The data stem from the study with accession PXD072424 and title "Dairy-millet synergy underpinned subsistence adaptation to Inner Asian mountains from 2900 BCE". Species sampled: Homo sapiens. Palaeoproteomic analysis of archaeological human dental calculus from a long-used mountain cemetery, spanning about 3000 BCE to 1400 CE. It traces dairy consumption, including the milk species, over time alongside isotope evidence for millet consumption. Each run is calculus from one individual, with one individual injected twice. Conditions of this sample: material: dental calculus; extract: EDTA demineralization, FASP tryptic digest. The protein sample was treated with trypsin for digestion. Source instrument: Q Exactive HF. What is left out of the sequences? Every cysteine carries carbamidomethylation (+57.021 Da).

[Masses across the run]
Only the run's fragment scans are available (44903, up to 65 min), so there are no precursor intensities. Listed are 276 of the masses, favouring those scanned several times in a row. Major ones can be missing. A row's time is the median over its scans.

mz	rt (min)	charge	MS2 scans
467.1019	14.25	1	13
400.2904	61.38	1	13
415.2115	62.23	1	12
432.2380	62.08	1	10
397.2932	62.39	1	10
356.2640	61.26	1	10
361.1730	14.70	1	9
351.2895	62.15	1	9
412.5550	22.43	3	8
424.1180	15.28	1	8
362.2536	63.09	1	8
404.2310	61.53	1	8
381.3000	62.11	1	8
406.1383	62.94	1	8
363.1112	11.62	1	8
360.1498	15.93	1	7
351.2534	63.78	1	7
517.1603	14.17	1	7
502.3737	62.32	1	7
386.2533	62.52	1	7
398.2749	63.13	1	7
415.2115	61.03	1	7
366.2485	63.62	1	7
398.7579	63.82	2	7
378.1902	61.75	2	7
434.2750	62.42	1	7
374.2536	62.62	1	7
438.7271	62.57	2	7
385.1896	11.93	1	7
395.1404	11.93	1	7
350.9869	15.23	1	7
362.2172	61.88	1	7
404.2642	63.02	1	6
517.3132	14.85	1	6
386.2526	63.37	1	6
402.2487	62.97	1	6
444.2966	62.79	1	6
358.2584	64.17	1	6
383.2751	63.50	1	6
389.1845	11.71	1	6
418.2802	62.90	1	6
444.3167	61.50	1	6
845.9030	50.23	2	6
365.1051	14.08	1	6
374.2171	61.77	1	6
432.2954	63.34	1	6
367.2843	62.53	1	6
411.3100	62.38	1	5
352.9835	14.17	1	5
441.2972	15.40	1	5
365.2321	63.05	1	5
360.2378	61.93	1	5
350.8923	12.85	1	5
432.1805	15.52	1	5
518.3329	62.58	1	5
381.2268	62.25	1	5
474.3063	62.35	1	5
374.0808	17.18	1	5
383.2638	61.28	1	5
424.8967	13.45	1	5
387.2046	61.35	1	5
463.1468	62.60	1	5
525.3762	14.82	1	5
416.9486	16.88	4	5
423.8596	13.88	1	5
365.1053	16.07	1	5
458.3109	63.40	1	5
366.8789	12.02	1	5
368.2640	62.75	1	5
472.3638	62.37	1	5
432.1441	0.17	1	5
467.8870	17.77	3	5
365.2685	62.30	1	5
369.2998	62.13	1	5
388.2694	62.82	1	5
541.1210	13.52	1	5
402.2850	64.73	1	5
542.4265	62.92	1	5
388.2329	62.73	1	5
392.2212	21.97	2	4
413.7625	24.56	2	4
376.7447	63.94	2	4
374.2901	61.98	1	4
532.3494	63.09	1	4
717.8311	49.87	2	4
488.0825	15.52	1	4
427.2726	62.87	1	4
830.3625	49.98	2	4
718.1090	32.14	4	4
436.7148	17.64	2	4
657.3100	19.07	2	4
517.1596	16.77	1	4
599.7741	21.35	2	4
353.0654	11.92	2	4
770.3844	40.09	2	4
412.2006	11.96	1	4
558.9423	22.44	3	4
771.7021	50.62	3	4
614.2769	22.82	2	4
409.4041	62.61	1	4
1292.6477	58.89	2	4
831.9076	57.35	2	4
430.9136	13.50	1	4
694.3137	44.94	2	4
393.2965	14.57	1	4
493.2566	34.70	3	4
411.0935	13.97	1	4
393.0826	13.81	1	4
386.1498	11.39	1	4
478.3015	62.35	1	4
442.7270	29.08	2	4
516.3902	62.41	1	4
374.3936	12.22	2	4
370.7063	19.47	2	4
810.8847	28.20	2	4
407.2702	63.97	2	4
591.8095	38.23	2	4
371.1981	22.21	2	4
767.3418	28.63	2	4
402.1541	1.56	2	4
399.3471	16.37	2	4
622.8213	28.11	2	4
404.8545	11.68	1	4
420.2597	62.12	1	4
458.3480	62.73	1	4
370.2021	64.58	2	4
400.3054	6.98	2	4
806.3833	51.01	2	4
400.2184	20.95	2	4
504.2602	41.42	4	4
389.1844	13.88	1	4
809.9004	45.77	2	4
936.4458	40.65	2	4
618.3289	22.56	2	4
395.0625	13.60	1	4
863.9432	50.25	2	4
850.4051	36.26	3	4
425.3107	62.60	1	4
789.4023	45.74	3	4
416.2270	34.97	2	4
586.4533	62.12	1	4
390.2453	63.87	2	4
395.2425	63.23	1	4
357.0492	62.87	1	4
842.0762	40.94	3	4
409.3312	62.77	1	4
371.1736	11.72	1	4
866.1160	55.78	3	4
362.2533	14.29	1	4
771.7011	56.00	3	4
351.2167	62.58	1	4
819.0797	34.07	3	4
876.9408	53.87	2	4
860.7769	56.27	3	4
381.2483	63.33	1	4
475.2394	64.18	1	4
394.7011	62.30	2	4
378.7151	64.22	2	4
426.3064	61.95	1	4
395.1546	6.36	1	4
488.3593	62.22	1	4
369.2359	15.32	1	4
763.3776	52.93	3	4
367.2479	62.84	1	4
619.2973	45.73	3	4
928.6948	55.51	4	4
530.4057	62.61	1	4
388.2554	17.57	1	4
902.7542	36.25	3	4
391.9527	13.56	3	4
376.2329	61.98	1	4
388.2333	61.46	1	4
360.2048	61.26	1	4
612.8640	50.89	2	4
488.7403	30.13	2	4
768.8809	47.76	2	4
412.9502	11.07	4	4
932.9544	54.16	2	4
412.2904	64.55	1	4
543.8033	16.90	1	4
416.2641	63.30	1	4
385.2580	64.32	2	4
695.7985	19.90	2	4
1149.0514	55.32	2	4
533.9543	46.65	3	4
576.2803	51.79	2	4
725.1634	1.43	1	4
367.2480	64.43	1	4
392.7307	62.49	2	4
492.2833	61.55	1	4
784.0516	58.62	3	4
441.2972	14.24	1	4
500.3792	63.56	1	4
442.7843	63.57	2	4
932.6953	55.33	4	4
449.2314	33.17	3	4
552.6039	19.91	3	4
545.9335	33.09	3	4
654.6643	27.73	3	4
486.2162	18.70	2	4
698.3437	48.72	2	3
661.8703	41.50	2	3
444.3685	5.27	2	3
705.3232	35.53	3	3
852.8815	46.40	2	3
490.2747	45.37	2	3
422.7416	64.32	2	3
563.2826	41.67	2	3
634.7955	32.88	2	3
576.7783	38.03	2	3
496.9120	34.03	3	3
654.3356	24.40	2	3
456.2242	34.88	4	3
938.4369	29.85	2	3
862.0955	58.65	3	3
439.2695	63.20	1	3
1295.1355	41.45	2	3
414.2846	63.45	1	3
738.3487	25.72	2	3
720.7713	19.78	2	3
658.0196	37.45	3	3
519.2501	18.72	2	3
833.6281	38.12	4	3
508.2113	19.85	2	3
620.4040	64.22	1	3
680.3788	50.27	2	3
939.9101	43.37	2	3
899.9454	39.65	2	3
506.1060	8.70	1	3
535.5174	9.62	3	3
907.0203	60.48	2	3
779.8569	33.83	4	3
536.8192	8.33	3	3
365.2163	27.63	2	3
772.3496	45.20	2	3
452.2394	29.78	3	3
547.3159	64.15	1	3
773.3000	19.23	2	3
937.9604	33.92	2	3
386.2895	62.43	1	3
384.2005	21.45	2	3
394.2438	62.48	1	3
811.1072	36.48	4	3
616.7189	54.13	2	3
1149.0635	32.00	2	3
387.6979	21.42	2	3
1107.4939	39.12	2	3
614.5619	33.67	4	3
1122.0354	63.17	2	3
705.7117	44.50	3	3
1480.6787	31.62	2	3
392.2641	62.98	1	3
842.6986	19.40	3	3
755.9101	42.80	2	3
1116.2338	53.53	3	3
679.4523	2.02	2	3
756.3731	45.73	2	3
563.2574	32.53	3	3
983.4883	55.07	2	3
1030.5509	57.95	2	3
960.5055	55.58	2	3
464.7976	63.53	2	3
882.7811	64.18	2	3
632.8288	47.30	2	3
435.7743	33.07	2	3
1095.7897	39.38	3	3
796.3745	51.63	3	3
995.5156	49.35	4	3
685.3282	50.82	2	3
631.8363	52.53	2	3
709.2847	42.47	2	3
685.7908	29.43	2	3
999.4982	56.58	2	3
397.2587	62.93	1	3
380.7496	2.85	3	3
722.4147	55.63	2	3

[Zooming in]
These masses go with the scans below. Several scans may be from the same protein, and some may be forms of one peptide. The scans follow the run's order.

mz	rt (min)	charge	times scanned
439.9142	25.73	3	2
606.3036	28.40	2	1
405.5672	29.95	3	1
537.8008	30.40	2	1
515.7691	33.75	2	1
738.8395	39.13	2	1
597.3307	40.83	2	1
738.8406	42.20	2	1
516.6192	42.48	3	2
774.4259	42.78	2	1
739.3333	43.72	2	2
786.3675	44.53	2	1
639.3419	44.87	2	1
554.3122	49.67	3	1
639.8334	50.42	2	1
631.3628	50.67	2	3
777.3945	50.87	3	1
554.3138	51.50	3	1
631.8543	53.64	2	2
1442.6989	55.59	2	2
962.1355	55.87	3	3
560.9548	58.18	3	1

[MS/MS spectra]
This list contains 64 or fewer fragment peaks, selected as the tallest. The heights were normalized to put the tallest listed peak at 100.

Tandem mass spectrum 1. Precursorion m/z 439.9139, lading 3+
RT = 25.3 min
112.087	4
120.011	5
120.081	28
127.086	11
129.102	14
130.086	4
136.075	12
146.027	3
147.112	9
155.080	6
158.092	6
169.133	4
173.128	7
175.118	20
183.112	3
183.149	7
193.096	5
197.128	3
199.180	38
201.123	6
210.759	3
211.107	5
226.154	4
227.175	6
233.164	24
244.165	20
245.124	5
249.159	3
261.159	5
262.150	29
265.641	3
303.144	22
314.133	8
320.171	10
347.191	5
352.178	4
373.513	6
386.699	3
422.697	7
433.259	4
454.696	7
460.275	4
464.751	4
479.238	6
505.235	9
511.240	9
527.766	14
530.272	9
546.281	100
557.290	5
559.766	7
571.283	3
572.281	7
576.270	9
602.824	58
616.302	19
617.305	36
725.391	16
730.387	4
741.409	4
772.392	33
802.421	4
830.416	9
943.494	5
Call: IIYRPVAGGESR (99%)
What each peak is: imm. R-NH3 at 112.087, imm. Y at 136.075, y1-NH3 at 158.092, PV-CO internal at 169.133, y1 at 175.118, PV internal at 197.128, a2 at 199.180, b2 at 227.175, y2-NH3 at 245.124, y2 at 262.150, YR internal at 320.171, y8^2+ at 386.699, y9^2+ at 464.751, y5 at 505.235, y10^2+ at 546.281, y6 at 576.270, y11^2+ at 602.824, y8 at 772.392

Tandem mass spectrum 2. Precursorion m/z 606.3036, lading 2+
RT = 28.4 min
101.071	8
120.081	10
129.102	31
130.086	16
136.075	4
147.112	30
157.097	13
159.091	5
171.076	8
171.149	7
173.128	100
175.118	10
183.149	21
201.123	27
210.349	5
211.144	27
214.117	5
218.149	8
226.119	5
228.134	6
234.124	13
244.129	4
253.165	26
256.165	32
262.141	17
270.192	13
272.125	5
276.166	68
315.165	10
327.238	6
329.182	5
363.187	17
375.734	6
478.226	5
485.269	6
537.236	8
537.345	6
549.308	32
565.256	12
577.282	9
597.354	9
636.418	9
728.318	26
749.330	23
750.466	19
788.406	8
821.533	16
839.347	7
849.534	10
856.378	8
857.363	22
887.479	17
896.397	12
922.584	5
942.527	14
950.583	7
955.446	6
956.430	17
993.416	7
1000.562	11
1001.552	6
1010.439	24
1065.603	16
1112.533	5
Call: VGVVQ[+0.9840]YSSDTR (60%); else VGVVQYSSDTR as its M+1 isotope (30%)
The extra dalton could be deamidation or an isotope peak.
What each peak is, assuming the first: a2 at 129.102, imm. Y at 136.075, b2 at 157.097, y1 at 175.118, b3 at 256.165, y2 at 276.166, y4 at 478.226, y5 at 565.256, y6 at 728.318, y7-H2O at 839.347, y7 at 857.363, y8 at 956.430

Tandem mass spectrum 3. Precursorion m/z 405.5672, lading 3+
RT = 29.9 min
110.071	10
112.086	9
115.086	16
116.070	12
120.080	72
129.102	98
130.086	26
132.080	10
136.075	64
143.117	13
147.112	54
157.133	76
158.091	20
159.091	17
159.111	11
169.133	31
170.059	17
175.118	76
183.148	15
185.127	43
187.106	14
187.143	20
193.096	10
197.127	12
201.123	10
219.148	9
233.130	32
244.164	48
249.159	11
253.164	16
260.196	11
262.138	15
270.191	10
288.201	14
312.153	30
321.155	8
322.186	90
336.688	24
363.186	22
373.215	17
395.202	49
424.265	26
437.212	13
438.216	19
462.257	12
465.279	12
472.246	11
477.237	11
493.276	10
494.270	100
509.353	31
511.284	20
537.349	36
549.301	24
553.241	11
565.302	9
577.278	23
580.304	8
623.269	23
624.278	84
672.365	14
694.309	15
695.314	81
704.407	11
Call: AKPVDPIVGYR (75%); else something unlisted (25%)
What each peak is: imm. R-NH3 at 112.086, imm. Y at 136.075, y1-NH3 at 158.091, y1 at 175.118, PVD internal at 312.153, y2-NH3 at 321.155, y3 at 395.202, b5-H2O at 493.276, y4 at 494.270, b5 at 511.284, y6 at 704.407

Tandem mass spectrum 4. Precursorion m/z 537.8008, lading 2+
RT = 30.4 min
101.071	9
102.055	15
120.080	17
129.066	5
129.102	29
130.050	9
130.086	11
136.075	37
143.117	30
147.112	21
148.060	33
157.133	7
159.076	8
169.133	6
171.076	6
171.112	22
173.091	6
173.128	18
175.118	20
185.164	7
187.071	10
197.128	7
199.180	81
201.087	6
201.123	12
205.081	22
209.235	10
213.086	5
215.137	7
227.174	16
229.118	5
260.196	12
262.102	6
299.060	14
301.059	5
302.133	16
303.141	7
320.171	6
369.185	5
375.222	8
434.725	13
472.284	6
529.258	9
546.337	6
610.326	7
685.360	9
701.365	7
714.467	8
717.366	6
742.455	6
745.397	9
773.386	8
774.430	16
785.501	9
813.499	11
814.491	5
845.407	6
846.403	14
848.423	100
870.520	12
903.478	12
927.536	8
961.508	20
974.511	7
Against scan 1, this peptide measures about 243.13 Da lighter. The peaks in common include that scan's b2. Shifted by that mass: that scan's y5 to 262.102 (y3 here), y8 to 529.258 (y6 here).
Call: IIYRPVAGGE (99%)
What each peak is: AG-CO internal at 101.071, imm. E at 102.055, AG internal at 129.066, y1-H2O at 130.050, imm. Y at 136.075, VA-CO internal at 143.117, y1 at 148.060, PV-CO internal at 169.133, VA internal at 171.112, y2-H2O at 187.071, PV internal at 197.128, a2 at 199.180, y2 at 205.081, b2 at 227.174, y3 at 262.102, YR internal at 320.171, y6 at 529.258, b4 at 546.337, y7 at 685.360, a6 at 714.467, b6 at 742.455, a7 at 785.501, b7 at 813.499, y8 at 848.423, b8 at 870.520, b9 at 927.536, y9 at 961.508

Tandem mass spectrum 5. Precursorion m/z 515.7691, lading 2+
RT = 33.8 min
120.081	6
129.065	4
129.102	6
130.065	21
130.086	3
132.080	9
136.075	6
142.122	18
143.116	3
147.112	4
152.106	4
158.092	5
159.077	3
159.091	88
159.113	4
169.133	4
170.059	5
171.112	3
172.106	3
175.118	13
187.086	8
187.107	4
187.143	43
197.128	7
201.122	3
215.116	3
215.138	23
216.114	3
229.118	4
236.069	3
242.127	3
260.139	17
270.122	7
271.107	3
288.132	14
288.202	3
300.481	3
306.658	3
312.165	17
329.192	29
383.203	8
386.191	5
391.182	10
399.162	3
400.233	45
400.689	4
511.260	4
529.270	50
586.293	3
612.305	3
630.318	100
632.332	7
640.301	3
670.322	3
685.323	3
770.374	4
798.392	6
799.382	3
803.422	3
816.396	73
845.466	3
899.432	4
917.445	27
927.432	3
Call: ITWTQ[+0.9840]APGR (99%)
What each peak is: y1-NH3 at 158.092, imm. W at 159.091, y1 at 175.118, a2 at 187.143, b2-H2O at 197.128, y2-NH3 at 215.116, b2 at 215.138, TW-CO internal at 260.139, TW-H2O internal at 270.122, TW internal at 288.132, y6-H2O^2+ at 306.658, y3-NH3 at 312.165, y3 at 329.192, b3-H2O at 383.203, y4 at 400.233, y5 at 529.270, y6-H2O at 612.305, y6 at 630.318, y7-H2O at 798.392, y7 at 816.396, y8-H2O at 899.432, y8 at 917.445

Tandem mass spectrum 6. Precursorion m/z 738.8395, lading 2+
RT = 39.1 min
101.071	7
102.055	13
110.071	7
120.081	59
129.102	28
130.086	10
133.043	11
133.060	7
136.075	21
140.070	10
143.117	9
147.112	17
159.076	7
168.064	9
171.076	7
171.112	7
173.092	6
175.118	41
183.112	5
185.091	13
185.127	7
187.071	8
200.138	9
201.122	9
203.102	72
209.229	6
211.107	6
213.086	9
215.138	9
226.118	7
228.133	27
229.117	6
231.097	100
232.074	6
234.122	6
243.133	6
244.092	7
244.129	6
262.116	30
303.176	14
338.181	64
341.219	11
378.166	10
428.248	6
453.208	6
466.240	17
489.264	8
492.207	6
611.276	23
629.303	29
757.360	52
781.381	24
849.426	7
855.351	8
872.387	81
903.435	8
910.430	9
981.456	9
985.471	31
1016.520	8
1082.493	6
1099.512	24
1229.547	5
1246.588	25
Call: TEFNLN[+0.9840]QYYQR (98%)
What each peak is: imm. Q at 101.071, imm. E at 102.055, imm. F at 120.081, imm. Y at 136.075, y1 at 175.118, NL-CO internal at 200.138, LN[+0.9840]-CO internal at 201.122, a2 at 203.102, b2-H2O at 213.086, NL internal at 228.133, LN[+0.9840] internal at 229.117, b2 at 231.097, FN-CO internal at 234.122, N[+0.9840]Q internal at 244.092, FN internal at 262.116, y2 at 303.176, b3 at 378.166, y3 at 466.240, b4 at 492.207, y4 at 629.303, y5 at 757.360, y6 at 872.387, y7 at 985.471, y8-NH3 at 1082.493, y8 at 1099.512, y9-NH3 at 1229.547, y9 at 1246.588

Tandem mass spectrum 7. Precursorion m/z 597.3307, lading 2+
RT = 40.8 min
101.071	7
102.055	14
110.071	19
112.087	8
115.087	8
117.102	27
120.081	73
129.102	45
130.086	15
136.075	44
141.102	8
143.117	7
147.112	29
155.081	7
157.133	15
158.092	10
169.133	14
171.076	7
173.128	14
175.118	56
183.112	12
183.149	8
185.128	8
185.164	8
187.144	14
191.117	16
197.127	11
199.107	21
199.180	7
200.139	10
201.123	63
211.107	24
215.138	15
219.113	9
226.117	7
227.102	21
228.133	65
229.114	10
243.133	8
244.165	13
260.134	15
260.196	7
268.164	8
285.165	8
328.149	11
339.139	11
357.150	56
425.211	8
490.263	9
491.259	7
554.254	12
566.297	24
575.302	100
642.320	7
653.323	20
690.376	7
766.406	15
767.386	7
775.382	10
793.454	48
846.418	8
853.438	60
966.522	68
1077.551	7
Call: VQISLVQ[+0.9840]YSR (99%)
What each peak is: imm. Q at 101.071, imm. R-NH3 at 112.087, imm. Y at 136.075, y1-NH3 at 158.092, y1 at 175.118, a2 at 200.139, b2-NH3 at 211.107, b2 at 228.133, y3 at 425.211, y4 at 554.254, y5 at 653.323, y6 at 766.406, y7 at 853.438, y8 at 966.522, y9-NH3 at 1077.551

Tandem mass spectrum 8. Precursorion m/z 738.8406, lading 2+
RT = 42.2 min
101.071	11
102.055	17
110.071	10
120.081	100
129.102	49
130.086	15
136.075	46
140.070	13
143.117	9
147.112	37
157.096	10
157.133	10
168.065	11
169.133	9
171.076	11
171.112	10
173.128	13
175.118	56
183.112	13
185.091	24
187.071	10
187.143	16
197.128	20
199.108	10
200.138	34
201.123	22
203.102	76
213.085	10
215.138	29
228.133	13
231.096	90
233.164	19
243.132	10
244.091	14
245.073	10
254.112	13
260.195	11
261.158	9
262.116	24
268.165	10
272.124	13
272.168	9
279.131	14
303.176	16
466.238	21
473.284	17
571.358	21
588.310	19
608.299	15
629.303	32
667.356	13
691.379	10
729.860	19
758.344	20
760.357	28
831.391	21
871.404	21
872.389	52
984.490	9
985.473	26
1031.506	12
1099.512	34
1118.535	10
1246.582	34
The same precursor as scan 6, but 3 min later. A modification may sit on another residue here, which would move the fragments between the two sites. Shared peaks include scan 6's y1, y2, y3, y4, y6, y7, y8 and y9.
Call: TEFNLNQ[+0.9840]YYQR (95%)
What each peak is: imm. Q at 101.071, imm. E at 102.055, imm. F at 120.081, imm. Y at 136.075, y1 at 175.118, NL-CO internal at 200.138, a2 at 203.102, b2-H2O at 213.085, NL internal at 228.133, b2 at 231.096, NQ[+0.9840] internal at 244.091, FN internal at 262.116, y2 at 303.176, y3 at 466.238, y4 at 629.303, y5 at 758.344, y6 at 872.389, y7 at 985.473, y8 at 1099.512, y9 at 1246.582

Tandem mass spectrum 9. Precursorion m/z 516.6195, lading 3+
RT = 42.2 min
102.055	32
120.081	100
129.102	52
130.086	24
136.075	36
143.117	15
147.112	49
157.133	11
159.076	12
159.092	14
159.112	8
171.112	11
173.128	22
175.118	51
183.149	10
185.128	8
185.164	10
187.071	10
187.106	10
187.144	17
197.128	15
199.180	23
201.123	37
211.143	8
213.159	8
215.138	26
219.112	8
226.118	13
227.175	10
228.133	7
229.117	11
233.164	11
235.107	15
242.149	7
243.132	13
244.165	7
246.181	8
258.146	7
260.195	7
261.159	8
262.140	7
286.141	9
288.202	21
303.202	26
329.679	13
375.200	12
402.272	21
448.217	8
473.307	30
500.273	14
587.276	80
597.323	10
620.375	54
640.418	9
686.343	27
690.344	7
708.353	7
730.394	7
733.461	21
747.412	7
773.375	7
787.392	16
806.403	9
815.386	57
Call: LRN[+0.9840]SDVEIFAVGVK (95%)
What each peak is: imm. E at 102.055, imm. F at 120.081, y1-H2O at 129.102, y1-NH3 at 130.086, AV-CO internal at 143.117, y1 at 147.112, AV internal at 171.112, VE-CO internal at 201.123, EI-CO internal at 215.138, FA internal at 219.112, AVG internal at 228.133, VE internal at 229.117, IF-CO internal at 233.164, EI internal at 243.132, y2 at 246.181, IF internal at 261.159, y3 at 303.202, FAVG internal at 375.200, y4 at 402.272, y5 at 473.307, b5 at 587.276, y6 at 620.375, b6 at 686.343, y7 at 733.461, a7 at 787.392, b7 at 815.386

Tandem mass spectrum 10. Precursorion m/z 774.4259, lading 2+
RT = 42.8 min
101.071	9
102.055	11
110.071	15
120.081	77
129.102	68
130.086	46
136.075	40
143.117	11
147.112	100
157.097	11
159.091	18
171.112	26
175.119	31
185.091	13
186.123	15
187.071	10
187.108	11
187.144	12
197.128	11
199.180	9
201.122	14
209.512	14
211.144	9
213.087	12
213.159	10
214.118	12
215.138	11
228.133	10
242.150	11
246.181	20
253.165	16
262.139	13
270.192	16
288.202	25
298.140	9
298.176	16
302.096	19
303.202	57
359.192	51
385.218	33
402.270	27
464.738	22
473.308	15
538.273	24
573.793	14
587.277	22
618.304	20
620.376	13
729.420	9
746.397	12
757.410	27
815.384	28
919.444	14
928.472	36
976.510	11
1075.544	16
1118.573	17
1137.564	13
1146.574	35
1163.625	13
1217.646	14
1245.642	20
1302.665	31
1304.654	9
Same neutral mass as scan 9, in a different charge state. Recurring here: scan 9's b5, b7, y1, y2, y3, y4, y5 and y6.
Call: LRN[+0.9840]SDVEIFAVGVK (99%)
What each peak is: imm. E at 102.055, imm. F at 120.081, y1-H2O at 129.102, y1-NH3 at 130.086, AV-CO internal at 143.117, y1 at 147.112, VG internal at 157.097, AV internal at 171.112, AVG internal at 228.133, y2 at 246.181, b2-NH3 at 253.165, b2 at 270.192, y3 at 303.202, b3 at 385.218, y4 at 402.270, b8^2+ at 464.738, y5 at 473.308, b9^2+ at 538.273, b10^2+ at 573.793, b5 at 587.277, y6 at 620.376, b7 at 815.384, b8 at 928.472, b9 at 1075.544, a10 at 1118.573, b10 at 1146.574, y11 at 1163.625, a11 at 1217.646, b11 at 1245.642, b12 at 1302.665

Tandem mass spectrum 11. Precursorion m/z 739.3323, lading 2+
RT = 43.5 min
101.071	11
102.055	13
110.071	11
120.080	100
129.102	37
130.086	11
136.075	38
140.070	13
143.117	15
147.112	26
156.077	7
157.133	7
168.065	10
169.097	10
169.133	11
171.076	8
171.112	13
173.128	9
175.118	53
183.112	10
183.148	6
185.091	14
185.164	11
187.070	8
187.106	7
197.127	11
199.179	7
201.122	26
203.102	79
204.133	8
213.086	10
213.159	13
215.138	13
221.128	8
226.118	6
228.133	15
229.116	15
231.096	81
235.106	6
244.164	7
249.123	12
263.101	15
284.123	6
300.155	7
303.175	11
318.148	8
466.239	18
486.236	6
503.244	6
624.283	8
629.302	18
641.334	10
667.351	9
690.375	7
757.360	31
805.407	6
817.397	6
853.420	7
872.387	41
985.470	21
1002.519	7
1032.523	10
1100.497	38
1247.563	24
Relative to scan 8, this peptide measures about 0.98 Da heavier. Recurring here: scan 8's b2, y1, y2, y3, y4, y6 and y7. Shifted by that mass: that scan's y8 to 1100.497, y9 to 1247.563.
Call: TEFN[+0.9840]LN[+0.9840]QYYQR (98%)
What each peak is: imm. Q at 101.071, imm. E at 102.055, imm. F at 120.080, imm. Y at 136.075, y1 at 175.118, N[+0.9840]L-CO internal at 201.122, a2 at 203.102, b2-H2O at 213.086, N[+0.9840]L internal at 229.116, b2 at 231.096, FN[+0.9840]-CO internal at 235.106, FN[+0.9840] internal at 263.101, y2 at 303.175, y3 at 466.239, y9^2+ at 624.283, y4 at 629.302, y5 at 757.360, y6 at 872.387, y7 at 985.470, y8 at 1100.497, y9 at 1247.563

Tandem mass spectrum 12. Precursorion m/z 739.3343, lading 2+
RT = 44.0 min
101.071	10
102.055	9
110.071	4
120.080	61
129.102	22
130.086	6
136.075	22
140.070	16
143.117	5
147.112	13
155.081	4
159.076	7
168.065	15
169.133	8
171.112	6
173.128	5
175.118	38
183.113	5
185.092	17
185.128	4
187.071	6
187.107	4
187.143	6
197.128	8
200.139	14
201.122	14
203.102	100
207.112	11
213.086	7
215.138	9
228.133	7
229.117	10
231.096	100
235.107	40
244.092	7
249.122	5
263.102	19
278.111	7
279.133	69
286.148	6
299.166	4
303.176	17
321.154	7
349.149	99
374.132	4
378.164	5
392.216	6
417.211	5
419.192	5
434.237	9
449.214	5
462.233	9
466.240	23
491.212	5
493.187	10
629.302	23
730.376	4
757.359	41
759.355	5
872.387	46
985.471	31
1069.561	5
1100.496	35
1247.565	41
Same precursor as scan 11. Recurring here: that scan's y2, y3, y4, y5, y6, y7, y8 and y9.
Call: TEFN[+0.9840]LN[+0.9840]QYYQR (98%)
What each peak is: imm. Q at 101.071, imm. E at 102.055, imm. F at 120.080, imm. Y at 136.075, y1 at 175.118, N[+0.9840]L-CO internal at 201.122, a2 at 203.102, b2-H2O at 213.086, N[+0.9840]L internal at 229.117, b2 at 231.096, FN[+0.9840]-CO internal at 235.107, N[+0.9840]Q internal at 244.092, FN[+0.9840] internal at 263.102, y2-NH3 at 286.148, y2 at 303.176, b3 at 378.164, y3-NH3 at 449.214, y3 at 466.240, FN[+0.9840]LN[+0.9840] internal at 491.212, b4 at 493.187, y4 at 629.302, y5 at 757.359, y6 at 872.387, y7 at 985.471, y8 at 1100.496, y9 at 1247.565

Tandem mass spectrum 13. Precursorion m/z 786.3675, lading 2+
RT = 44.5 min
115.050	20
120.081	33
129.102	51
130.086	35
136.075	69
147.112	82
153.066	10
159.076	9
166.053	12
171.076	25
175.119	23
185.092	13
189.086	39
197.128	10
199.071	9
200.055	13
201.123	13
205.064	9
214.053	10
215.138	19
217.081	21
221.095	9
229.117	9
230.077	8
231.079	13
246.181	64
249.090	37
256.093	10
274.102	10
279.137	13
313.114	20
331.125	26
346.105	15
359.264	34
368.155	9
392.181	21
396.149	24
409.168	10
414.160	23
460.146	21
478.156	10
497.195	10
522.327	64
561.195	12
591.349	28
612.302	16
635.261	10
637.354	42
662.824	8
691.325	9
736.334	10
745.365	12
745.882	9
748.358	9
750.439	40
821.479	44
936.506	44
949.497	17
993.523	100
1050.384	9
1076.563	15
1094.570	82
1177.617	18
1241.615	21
Call: GGN[+0.9840]TM[+15.9949]TGDAIDYLVK (98%)
What each peak is: b2 at 115.050, y1-H2O at 129.102, y1-NH3 at 130.086, imm. Y at 136.075, y1 at 147.112, TG internal at 159.076, N[+0.9840]T-CO internal at 189.086, N[+0.9840]T-H2O internal at 199.071, ID-CO internal at 201.123, N[+0.9840]T internal at 217.081, TM[+15.9949]-CO internal at 221.095, ID internal at 229.117, b3 at 230.077, TM[+15.9949]-H2O internal at 231.079, y2 at 246.181, TM[+15.9949] internal at 249.090, GN[+0.9840]T-H2O internal at 256.093, GN[+0.9840]T internal at 274.102, b4-H2O at 313.114, b4 at 331.125, y3 at 359.264, IDY internal at 392.181, b5-CH4SO at 414.160, b5-H2O at 460.146, b5 at 478.156, y4 at 522.327, b6-H2O at 561.195, y11-H2O^2+ at 612.302, y5 at 637.354, y12-H2O^2+ at 662.824, y6 at 750.439, y7 at 821.479, y8 at 936.506, y9 at 993.523, y10-H2O at 1076.563, y10 at 1094.570, y11 at 1241.615

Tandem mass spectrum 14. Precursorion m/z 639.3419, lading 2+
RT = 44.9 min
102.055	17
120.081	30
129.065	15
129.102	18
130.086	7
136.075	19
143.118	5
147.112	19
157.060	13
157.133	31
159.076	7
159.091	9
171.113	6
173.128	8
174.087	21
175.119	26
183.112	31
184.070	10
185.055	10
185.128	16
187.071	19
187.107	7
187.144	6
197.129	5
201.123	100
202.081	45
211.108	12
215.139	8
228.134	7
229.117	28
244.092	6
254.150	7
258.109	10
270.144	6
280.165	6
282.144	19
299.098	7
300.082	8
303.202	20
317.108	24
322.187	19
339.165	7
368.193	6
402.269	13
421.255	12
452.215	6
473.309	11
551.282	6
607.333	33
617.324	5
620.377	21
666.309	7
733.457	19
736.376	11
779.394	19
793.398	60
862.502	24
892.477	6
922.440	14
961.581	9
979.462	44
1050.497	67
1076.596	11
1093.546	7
Compared with scan 9, this peptide measures about 270.17 Da lighter. Shared peaks include scan 9's y1, y3, y4, y5, y6 and y7. Moved by the same mass: scan 9's b5 to 317.108 (b3 here).
Call: NSDVEIFAVGVK (99%)
What each peak is: imm. E at 102.055, imm. F at 120.081, y1-H2O at 129.102, y1-NH3 at 130.086, y1 at 147.112, a2 at 174.087, b2-H2O at 184.070, b2-NH3 at 185.055, b2 at 202.081, AVG internal at 228.134, b3-H2O at 299.098, b3-NH3 at 300.082, y3 at 303.202, b3 at 317.108, y4 at 402.269, y5 at 473.309, y6 at 620.377, y7 at 733.457, y8 at 862.502, y10 at 1076.596

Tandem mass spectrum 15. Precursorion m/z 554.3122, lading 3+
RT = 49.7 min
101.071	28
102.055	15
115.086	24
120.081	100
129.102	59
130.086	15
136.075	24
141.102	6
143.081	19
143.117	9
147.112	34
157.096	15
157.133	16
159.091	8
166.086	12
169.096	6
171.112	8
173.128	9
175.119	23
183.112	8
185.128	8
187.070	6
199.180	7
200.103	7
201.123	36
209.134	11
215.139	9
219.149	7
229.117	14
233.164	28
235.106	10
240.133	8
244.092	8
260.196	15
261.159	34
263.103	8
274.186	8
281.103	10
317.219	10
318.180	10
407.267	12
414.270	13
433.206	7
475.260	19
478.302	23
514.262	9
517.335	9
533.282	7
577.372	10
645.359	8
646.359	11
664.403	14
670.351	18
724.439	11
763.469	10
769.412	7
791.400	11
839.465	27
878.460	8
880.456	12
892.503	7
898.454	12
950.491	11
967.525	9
Call: ELRN[+0.9840]VGVEVFSLGIK (95%)
What each peak is: a1 at 102.055, imm. F at 120.081, y1-H2O at 129.102, y1-NH3 at 130.086, y1 at 147.112, a2 at 215.139, y2 at 260.196, y3 at 317.219, b4 at 514.262, y5 at 517.335, y6 at 664.403, b6 at 670.351, y7 at 763.469, b7 at 769.412, b8-H2O at 880.456, y8 at 892.503, b8 at 898.454

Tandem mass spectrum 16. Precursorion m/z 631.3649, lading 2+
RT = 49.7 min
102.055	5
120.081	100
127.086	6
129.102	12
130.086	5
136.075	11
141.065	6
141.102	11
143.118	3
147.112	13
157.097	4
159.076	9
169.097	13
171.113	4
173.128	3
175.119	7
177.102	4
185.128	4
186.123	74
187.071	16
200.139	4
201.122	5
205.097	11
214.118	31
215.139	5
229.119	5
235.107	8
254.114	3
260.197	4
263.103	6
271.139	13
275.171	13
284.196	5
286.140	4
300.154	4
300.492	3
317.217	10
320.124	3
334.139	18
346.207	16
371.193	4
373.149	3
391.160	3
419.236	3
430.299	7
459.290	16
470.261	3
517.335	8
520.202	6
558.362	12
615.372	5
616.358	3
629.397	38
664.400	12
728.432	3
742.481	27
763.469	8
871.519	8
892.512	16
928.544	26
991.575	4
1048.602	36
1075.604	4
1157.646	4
Compared with scan 15, this peptide measures about 399.20 Da lighter. Recurring here: scan 15's y1, y2, y3, y5, y6, y7 and y8.
Call: NVGVEVFSLGIK (90%)
What each peak is: imm. E at 102.055, imm. F at 120.081, y1-H2O at 129.102, y1-NH3 at 130.086, LG-CO internal at 143.118, y1 at 147.112, VG internal at 157.097, LG internal at 171.113, SL-CO internal at 173.128, a2 at 186.123, SL internal at 201.122, b2 at 214.118, VE internal at 229.119, FS internal at 235.107, b3-NH3 at 254.114, y2 at 260.197, b3 at 271.139, LGI internal at 284.196, GVE internal at 286.140, y3 at 317.217, y4 at 430.299, y5 at 517.335, y6 at 664.400, y7 at 763.469, y8 at 892.512, y9 at 991.575, y10 at 1048.602

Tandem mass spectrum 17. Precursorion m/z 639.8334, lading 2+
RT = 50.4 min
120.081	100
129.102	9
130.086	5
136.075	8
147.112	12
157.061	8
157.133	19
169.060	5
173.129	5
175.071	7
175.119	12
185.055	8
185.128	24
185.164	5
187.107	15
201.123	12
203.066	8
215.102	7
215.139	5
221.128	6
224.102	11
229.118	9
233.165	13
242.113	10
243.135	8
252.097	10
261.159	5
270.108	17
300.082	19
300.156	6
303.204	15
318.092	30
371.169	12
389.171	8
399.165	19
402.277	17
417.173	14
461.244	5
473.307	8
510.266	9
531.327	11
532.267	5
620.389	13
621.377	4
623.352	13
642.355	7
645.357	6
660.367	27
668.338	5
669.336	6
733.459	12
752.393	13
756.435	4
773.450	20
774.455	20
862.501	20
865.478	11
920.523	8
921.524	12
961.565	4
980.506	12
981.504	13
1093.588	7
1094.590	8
Against scan 14, the neutral mass is about 0.98 Da heavier. The peaks in common include scan 14's y1, y3, y5, y7 and y8. Moved by the same mass: scan 14's b2 to 203.066, b3 to 318.092.
Call: N[+0.9840]SDVEIFAVGVK (98%)
What each peak is: imm. F at 120.081, y1-H2O at 129.102, y1-NH3 at 130.086, y1 at 147.112, a2 at 175.071, b2-H2O at 185.055, b2 at 203.066, b3-H2O at 300.082, y3 at 303.204, b3 at 318.092, y5 at 473.307, y7 at 733.459, y8 at 862.501, y9 at 961.565

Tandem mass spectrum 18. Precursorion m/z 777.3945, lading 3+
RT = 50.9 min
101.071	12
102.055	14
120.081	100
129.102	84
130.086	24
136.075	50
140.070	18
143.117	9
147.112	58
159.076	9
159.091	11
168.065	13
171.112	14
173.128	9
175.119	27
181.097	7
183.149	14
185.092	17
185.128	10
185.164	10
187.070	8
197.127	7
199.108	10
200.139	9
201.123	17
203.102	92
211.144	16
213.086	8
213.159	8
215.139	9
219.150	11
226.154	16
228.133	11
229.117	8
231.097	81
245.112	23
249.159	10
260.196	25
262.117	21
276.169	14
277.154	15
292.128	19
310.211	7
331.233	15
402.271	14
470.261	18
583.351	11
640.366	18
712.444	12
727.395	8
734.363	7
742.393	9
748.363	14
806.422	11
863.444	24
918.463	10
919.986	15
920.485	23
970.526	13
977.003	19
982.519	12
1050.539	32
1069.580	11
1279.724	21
Call: TEFNLNQYYQ[+0.9840]RDELLAAIK (80%); else TEFNLNQ[+0.9840]YYQRDELLAAIK (10%); else something unlisted (10%)
Localization is not certain.
What each peak is, assuming the first: imm. Q at 101.071, imm. E at 102.055, imm. F at 120.081, y1-H2O at 129.102, y1-NH3 at 130.086, imm. Y at 136.075, y1 at 147.112, LA internal at 185.128, NL-CO internal at 200.139, a2 at 203.102, b2-H2O at 213.086, NL internal at 228.133, b2 at 231.097, y2 at 260.196, FN internal at 262.117, QY internal at 292.128, y3 at 331.233, y4 at 402.271, y12^2+ at 742.393, y13^2+ at 806.422, y14^2+ at 863.444, y15^2+ at 919.986, y15^2+ 13C at 920.485, y16^2+ at 977.003, y17^2+ at 1050.539

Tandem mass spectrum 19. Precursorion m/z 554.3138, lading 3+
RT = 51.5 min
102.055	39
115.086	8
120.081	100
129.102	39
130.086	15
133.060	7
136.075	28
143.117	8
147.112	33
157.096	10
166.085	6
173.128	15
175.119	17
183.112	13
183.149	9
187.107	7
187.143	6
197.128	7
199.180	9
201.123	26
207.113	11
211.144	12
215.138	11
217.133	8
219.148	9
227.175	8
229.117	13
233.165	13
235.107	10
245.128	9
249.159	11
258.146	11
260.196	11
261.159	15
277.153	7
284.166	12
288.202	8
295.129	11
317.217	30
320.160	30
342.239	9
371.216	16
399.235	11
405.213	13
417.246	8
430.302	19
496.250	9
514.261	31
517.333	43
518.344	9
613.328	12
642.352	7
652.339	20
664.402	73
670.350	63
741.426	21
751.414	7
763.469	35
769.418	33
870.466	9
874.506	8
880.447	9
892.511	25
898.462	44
The same precursor as scan 15, but 2 min later. Recurring here: that scan's b8, y1, y2, y3, y5, y6, y7 and y8.
Call: ELRN[+0.9840]VGVEVFSLGIK (98%)
What each peak is: a1 at 102.055, imm. F at 120.081, y1-H2O at 129.102, y1-NH3 at 130.086, y1 at 147.112, VG internal at 157.096, SL-CO internal at 173.128, SL-H2O internal at 183.112, SL internal at 201.123, FS-CO internal at 207.113, a2 at 215.138, VE internal at 229.117, FS internal at 235.107, SLG internal at 258.146, y2 at 260.196, y3 at 317.217, b3 at 399.235, FSLG internal at 405.213, y4 at 430.302, b4-H2O at 496.250, b4 at 514.261, y5 at 517.333, b5 at 613.328, a6 at 642.352, b6-H2O at 652.339, y6 at 664.402, b6 at 670.350, a7 at 741.426, b7-H2O at 751.414, y7 at 763.469, b7 at 769.418, a8 at 870.466, y8-H2O at 874.506, b8-H2O at 880.447, y8 at 892.511, b8 at 898.462

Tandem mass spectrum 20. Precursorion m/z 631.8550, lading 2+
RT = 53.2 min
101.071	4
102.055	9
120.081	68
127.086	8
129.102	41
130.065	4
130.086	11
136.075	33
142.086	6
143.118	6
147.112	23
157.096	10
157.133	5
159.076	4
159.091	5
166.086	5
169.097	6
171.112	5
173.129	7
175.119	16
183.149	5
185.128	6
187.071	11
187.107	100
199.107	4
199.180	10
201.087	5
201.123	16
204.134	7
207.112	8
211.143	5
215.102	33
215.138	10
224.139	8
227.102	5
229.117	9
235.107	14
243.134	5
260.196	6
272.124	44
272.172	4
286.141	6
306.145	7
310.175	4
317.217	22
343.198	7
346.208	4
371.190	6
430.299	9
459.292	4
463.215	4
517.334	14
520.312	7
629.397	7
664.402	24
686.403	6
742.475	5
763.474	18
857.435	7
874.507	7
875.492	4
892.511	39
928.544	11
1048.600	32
Compared with scan 16, the neutral mass is about 0.98 Da heavier. Shared peaks include scan 16's y2, y3, y4, y5, y6, y7, y8 and y10. Moved by the same mass: scan 16's b2 to 215.102, b3 to 272.124.
Call: N[+0.9840]VGVEVFSLGIK (98%)
What each peak is: imm. E at 102.055, imm. F at 120.081, y1-H2O at 129.102, y1-NH3 at 130.086, LG-CO internal at 143.118, y1 at 147.112, VG internal at 157.096, LG internal at 171.112, SL-CO internal at 173.129, a2 at 187.107, SL internal at 201.123, FS-CO internal at 207.112, b2 at 215.102, VE internal at 229.117, FS internal at 235.107, y2 at 260.196, b3 at 272.124, GVE internal at 286.141, y3 at 317.217, a4 at 343.198, b4 at 371.190, y4 at 430.299, EVFS internal at 463.215, y5 at 517.334, y6 at 664.402, y7 at 763.474, y8-H2O at 874.507, y8-NH3 at 875.492, y8 at 892.511, y10 at 1048.600

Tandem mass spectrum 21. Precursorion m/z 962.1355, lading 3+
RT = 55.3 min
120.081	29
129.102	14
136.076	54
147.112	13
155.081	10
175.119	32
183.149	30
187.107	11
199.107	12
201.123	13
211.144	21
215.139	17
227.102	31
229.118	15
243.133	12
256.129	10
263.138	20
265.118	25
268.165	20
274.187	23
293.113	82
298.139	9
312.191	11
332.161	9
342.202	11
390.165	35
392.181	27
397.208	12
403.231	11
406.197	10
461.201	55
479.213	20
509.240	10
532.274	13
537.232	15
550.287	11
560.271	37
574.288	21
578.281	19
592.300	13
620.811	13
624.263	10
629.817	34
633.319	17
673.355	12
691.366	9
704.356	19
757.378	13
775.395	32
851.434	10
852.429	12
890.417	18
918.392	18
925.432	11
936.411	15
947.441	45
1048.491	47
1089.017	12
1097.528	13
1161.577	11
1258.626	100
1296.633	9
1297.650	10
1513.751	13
Call: YEVSVIPEYFSGPGTPLTGN[+0.9840]AATEEVR (99%)
What each peak is: imm. F at 120.081, imm. Y at 136.076, GP internal at 155.081, y1 at 175.119, IP-CO internal at 183.149, VS internal at 187.107, TP internal at 199.107, EV-CO internal at 201.123, IP internal at 211.144, LT internal at 215.139, PE internal at 227.102, EV internal at 229.118, PGT internal at 256.129, a2 at 265.118, y2 at 274.187, b2 at 293.113, TPL internal at 312.191, PEY internal at 390.165, b3 at 392.181, y3 at 403.231, b4-H2O at 461.201, b4 at 479.213, y4 at 532.274, PEYF internal at 537.232, a5 at 550.287, b5-H2O at 560.271, b5 at 578.281, y12-H2O^2+ at 620.811, PEYFS internal at 624.263, y12^2+ at 629.817, y5 at 633.319, b6-H2O at 673.355, b6 at 691.366, y6 at 704.356, y15^2+ at 757.378, y7 at 775.395, y8 at 890.417, y9 at 947.441, y10 at 1048.491, y21^2+ at 1097.528, y11 at 1161.577, y12 at 1258.626, y25^2+ at 1296.633, y15 at 1513.751

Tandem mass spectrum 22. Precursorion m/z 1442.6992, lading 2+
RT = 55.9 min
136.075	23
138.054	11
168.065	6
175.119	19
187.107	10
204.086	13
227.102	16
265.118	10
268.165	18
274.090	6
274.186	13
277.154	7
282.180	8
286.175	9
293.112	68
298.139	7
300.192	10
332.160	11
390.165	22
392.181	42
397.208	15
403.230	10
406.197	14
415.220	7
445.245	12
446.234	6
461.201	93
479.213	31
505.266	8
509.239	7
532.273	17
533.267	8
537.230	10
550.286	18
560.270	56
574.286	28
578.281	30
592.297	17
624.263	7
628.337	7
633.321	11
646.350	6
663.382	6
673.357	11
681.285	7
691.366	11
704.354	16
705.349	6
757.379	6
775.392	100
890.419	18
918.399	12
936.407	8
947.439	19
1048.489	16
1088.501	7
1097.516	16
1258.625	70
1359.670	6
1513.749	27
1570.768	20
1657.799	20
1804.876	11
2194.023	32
Same neutral mass as scan 21, at another charge. Shared peaks include that scan's y7, y8, y9, y10, y12, y15, y15^2+ and y21^2+.
Call: YEVSVIPEYFSGPGTPLTGN[+0.9840]AATEEVR (99%)
What each peak is: imm. Y at 136.075, y1 at 175.119, VS internal at 187.107, PE internal at 227.102, a2 at 265.118, VSV-H2O internal at 268.165, y2 at 274.186, SVI-H2O internal at 282.180, VSV internal at 286.175, b2 at 293.112, SVI internal at 300.192, PEY internal at 390.165, b3 at 392.181, y3 at 403.230, EVSV internal at 415.220, b4-H2O at 461.201, b4 at 479.213, y4 at 532.273, PEYF internal at 537.230, a5 at 550.286, b5-H2O at 560.270, b5 at 578.281, PEYFS internal at 624.263, y5 at 633.321, b6-H2O at 673.357, PEYFSG internal at 681.285, b6 at 691.366, y6 at 704.354, y15^2+ at 757.379, y7 at 775.392, y8 at 890.419, y9 at 947.439, y10 at 1048.489, y21-H2O^2+ at 1088.501, y21^2+ at 1097.516, y12 at 1258.625, y13 at 1359.670, y15 at 1513.749, y16 at 1570.768, y17 at 1657.799, y18 at 1804.876, y21 at 2194.023

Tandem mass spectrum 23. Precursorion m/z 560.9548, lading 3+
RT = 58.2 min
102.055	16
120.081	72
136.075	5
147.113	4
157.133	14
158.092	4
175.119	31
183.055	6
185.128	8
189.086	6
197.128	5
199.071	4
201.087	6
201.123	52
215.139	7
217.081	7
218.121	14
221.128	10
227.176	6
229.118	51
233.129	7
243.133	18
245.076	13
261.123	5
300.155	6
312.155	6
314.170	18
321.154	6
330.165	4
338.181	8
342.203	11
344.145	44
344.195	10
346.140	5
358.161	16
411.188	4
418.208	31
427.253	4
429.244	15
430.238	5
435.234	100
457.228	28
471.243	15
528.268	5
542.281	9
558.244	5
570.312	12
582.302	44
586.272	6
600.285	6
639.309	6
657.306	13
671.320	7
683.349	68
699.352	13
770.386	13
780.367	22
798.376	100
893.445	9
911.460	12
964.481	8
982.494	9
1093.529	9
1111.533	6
Call: VEDIIEAIN[+0.9840]TFPYR (99%)
What each peak is: imm. E at 102.055, imm. F at 120.081, imm. Y at 136.075, AI-CO internal at 157.133, y1-NH3 at 158.092, y1 at 175.119, AI internal at 185.128, N[+0.9840]T-CO internal at 189.086, N[+0.9840]T-H2O internal at 199.071, EA internal at 201.087, a2 at 201.123, IE-CO internal at 215.139, N[+0.9840]T internal at 217.081, y3^2+ at 218.121, II internal at 227.176, b2 at 229.118, PY-CO internal at 233.129, IE internal at 243.133, ED internal at 245.076, PY internal at 261.123, AIN[+0.9840] internal at 300.155, IN[+0.9840]T-H2O internal at 312.155, IEA internal at 314.170, y2-NH3 at 321.154, IN[+0.9840]T internal at 330.165, y2 at 338.181, DII internal at 342.203, b3 at 344.145, EDI internal at 358.161, y3-NH3 at 418.208, IIEA internal at 427.253, y3 at 435.234, b4 at 457.228, EDII internal at 471.243, b5 at 570.312, y4 at 582.302, y5 at 683.349, b6 at 699.352, b7 at 770.386, y6-H2O at 780.367, y6 at 798.376, y7-H2O at 893.445, y7 at 911.460, y8-H2O at 964.481, y8 at 982.494, y9-H2O at 1093.529, y9 at 1111.533

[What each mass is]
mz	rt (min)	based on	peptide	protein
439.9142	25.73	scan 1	IIYRPVAGGESR	COL12A1
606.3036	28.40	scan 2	VGVVQ[+0.9840]YSSDTR (uncertain)	COL12A1
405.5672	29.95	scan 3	AKPVDPIVGYR (uncertain)	COL12A1, if the peptide is right
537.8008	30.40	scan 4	IIYRPVAGGE	COL12A1
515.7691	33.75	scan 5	ITWTQ[+0.9840]APGR	COL12A1
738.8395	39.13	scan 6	TEFNLN[+0.9840]QYYQR	COL12A1
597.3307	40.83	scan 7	VQISLVQ[+0.9840]YSR	COL12A1
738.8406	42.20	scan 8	TEFNLNQ[+0.9840]YYQR	COL12A1
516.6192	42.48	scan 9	LRN[+0.9840]SDVEIFAVGVK	COL12A1
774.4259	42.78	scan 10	LRN[+0.9840]SDVEIFAVGVK	COL12A1
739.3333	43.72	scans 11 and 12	TEFN[+0.9840]LN[+0.9840]QYYQR	COL12A1
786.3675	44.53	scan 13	GGN[+0.9840]TM[+15.9949]TGDAIDYLVK	COL12A1
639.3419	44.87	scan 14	NSDVEIFAVGVK	COL12A1
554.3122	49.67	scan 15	ELRN[+0.9840]VGVEVFSLGIK	COL12A1
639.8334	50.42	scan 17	N[+0.9840]SDVEIFAVGVK	COL12A1
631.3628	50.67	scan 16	NVGVEVFSLGIK	COL12A1
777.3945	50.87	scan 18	TEFNLNQYYQ[+0.9840]RDELLAAIK (site uncertain)	COL12A1
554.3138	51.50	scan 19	ELRN[+0.9840]VGVEVFSLGIK	COL12A1
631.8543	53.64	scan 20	N[+0.9840]VGVEVFSLGIK	COL12A1
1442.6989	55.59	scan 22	YEVSVIPEYFSGPGTPLTGN[+0.9840]AATEEVR	COL12A1
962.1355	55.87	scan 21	YEVSVIPEYFSGPGTPLTGN[+0.9840]AATEEVR	COL12A1
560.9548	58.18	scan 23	VEDIIEAIN[+0.9840]TFPYR	COL12A1

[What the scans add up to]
- Scans 1, 2, 4, 5, 6, 7, 8, 9, 10, 11, 12, 13, 14, 15, 16, 17, 18, 19, 20, 21, 22 and 23: 14 peptides of Collagen alpha-1(XII) chain (COL12A1, Q99715). These scans cover residues 179-208, 214-228, 263-277, 477-486, 500-513, 564-577, 741-749, 755-766 and 788-814 of its 3063 residues. Scan 3 may belong here too.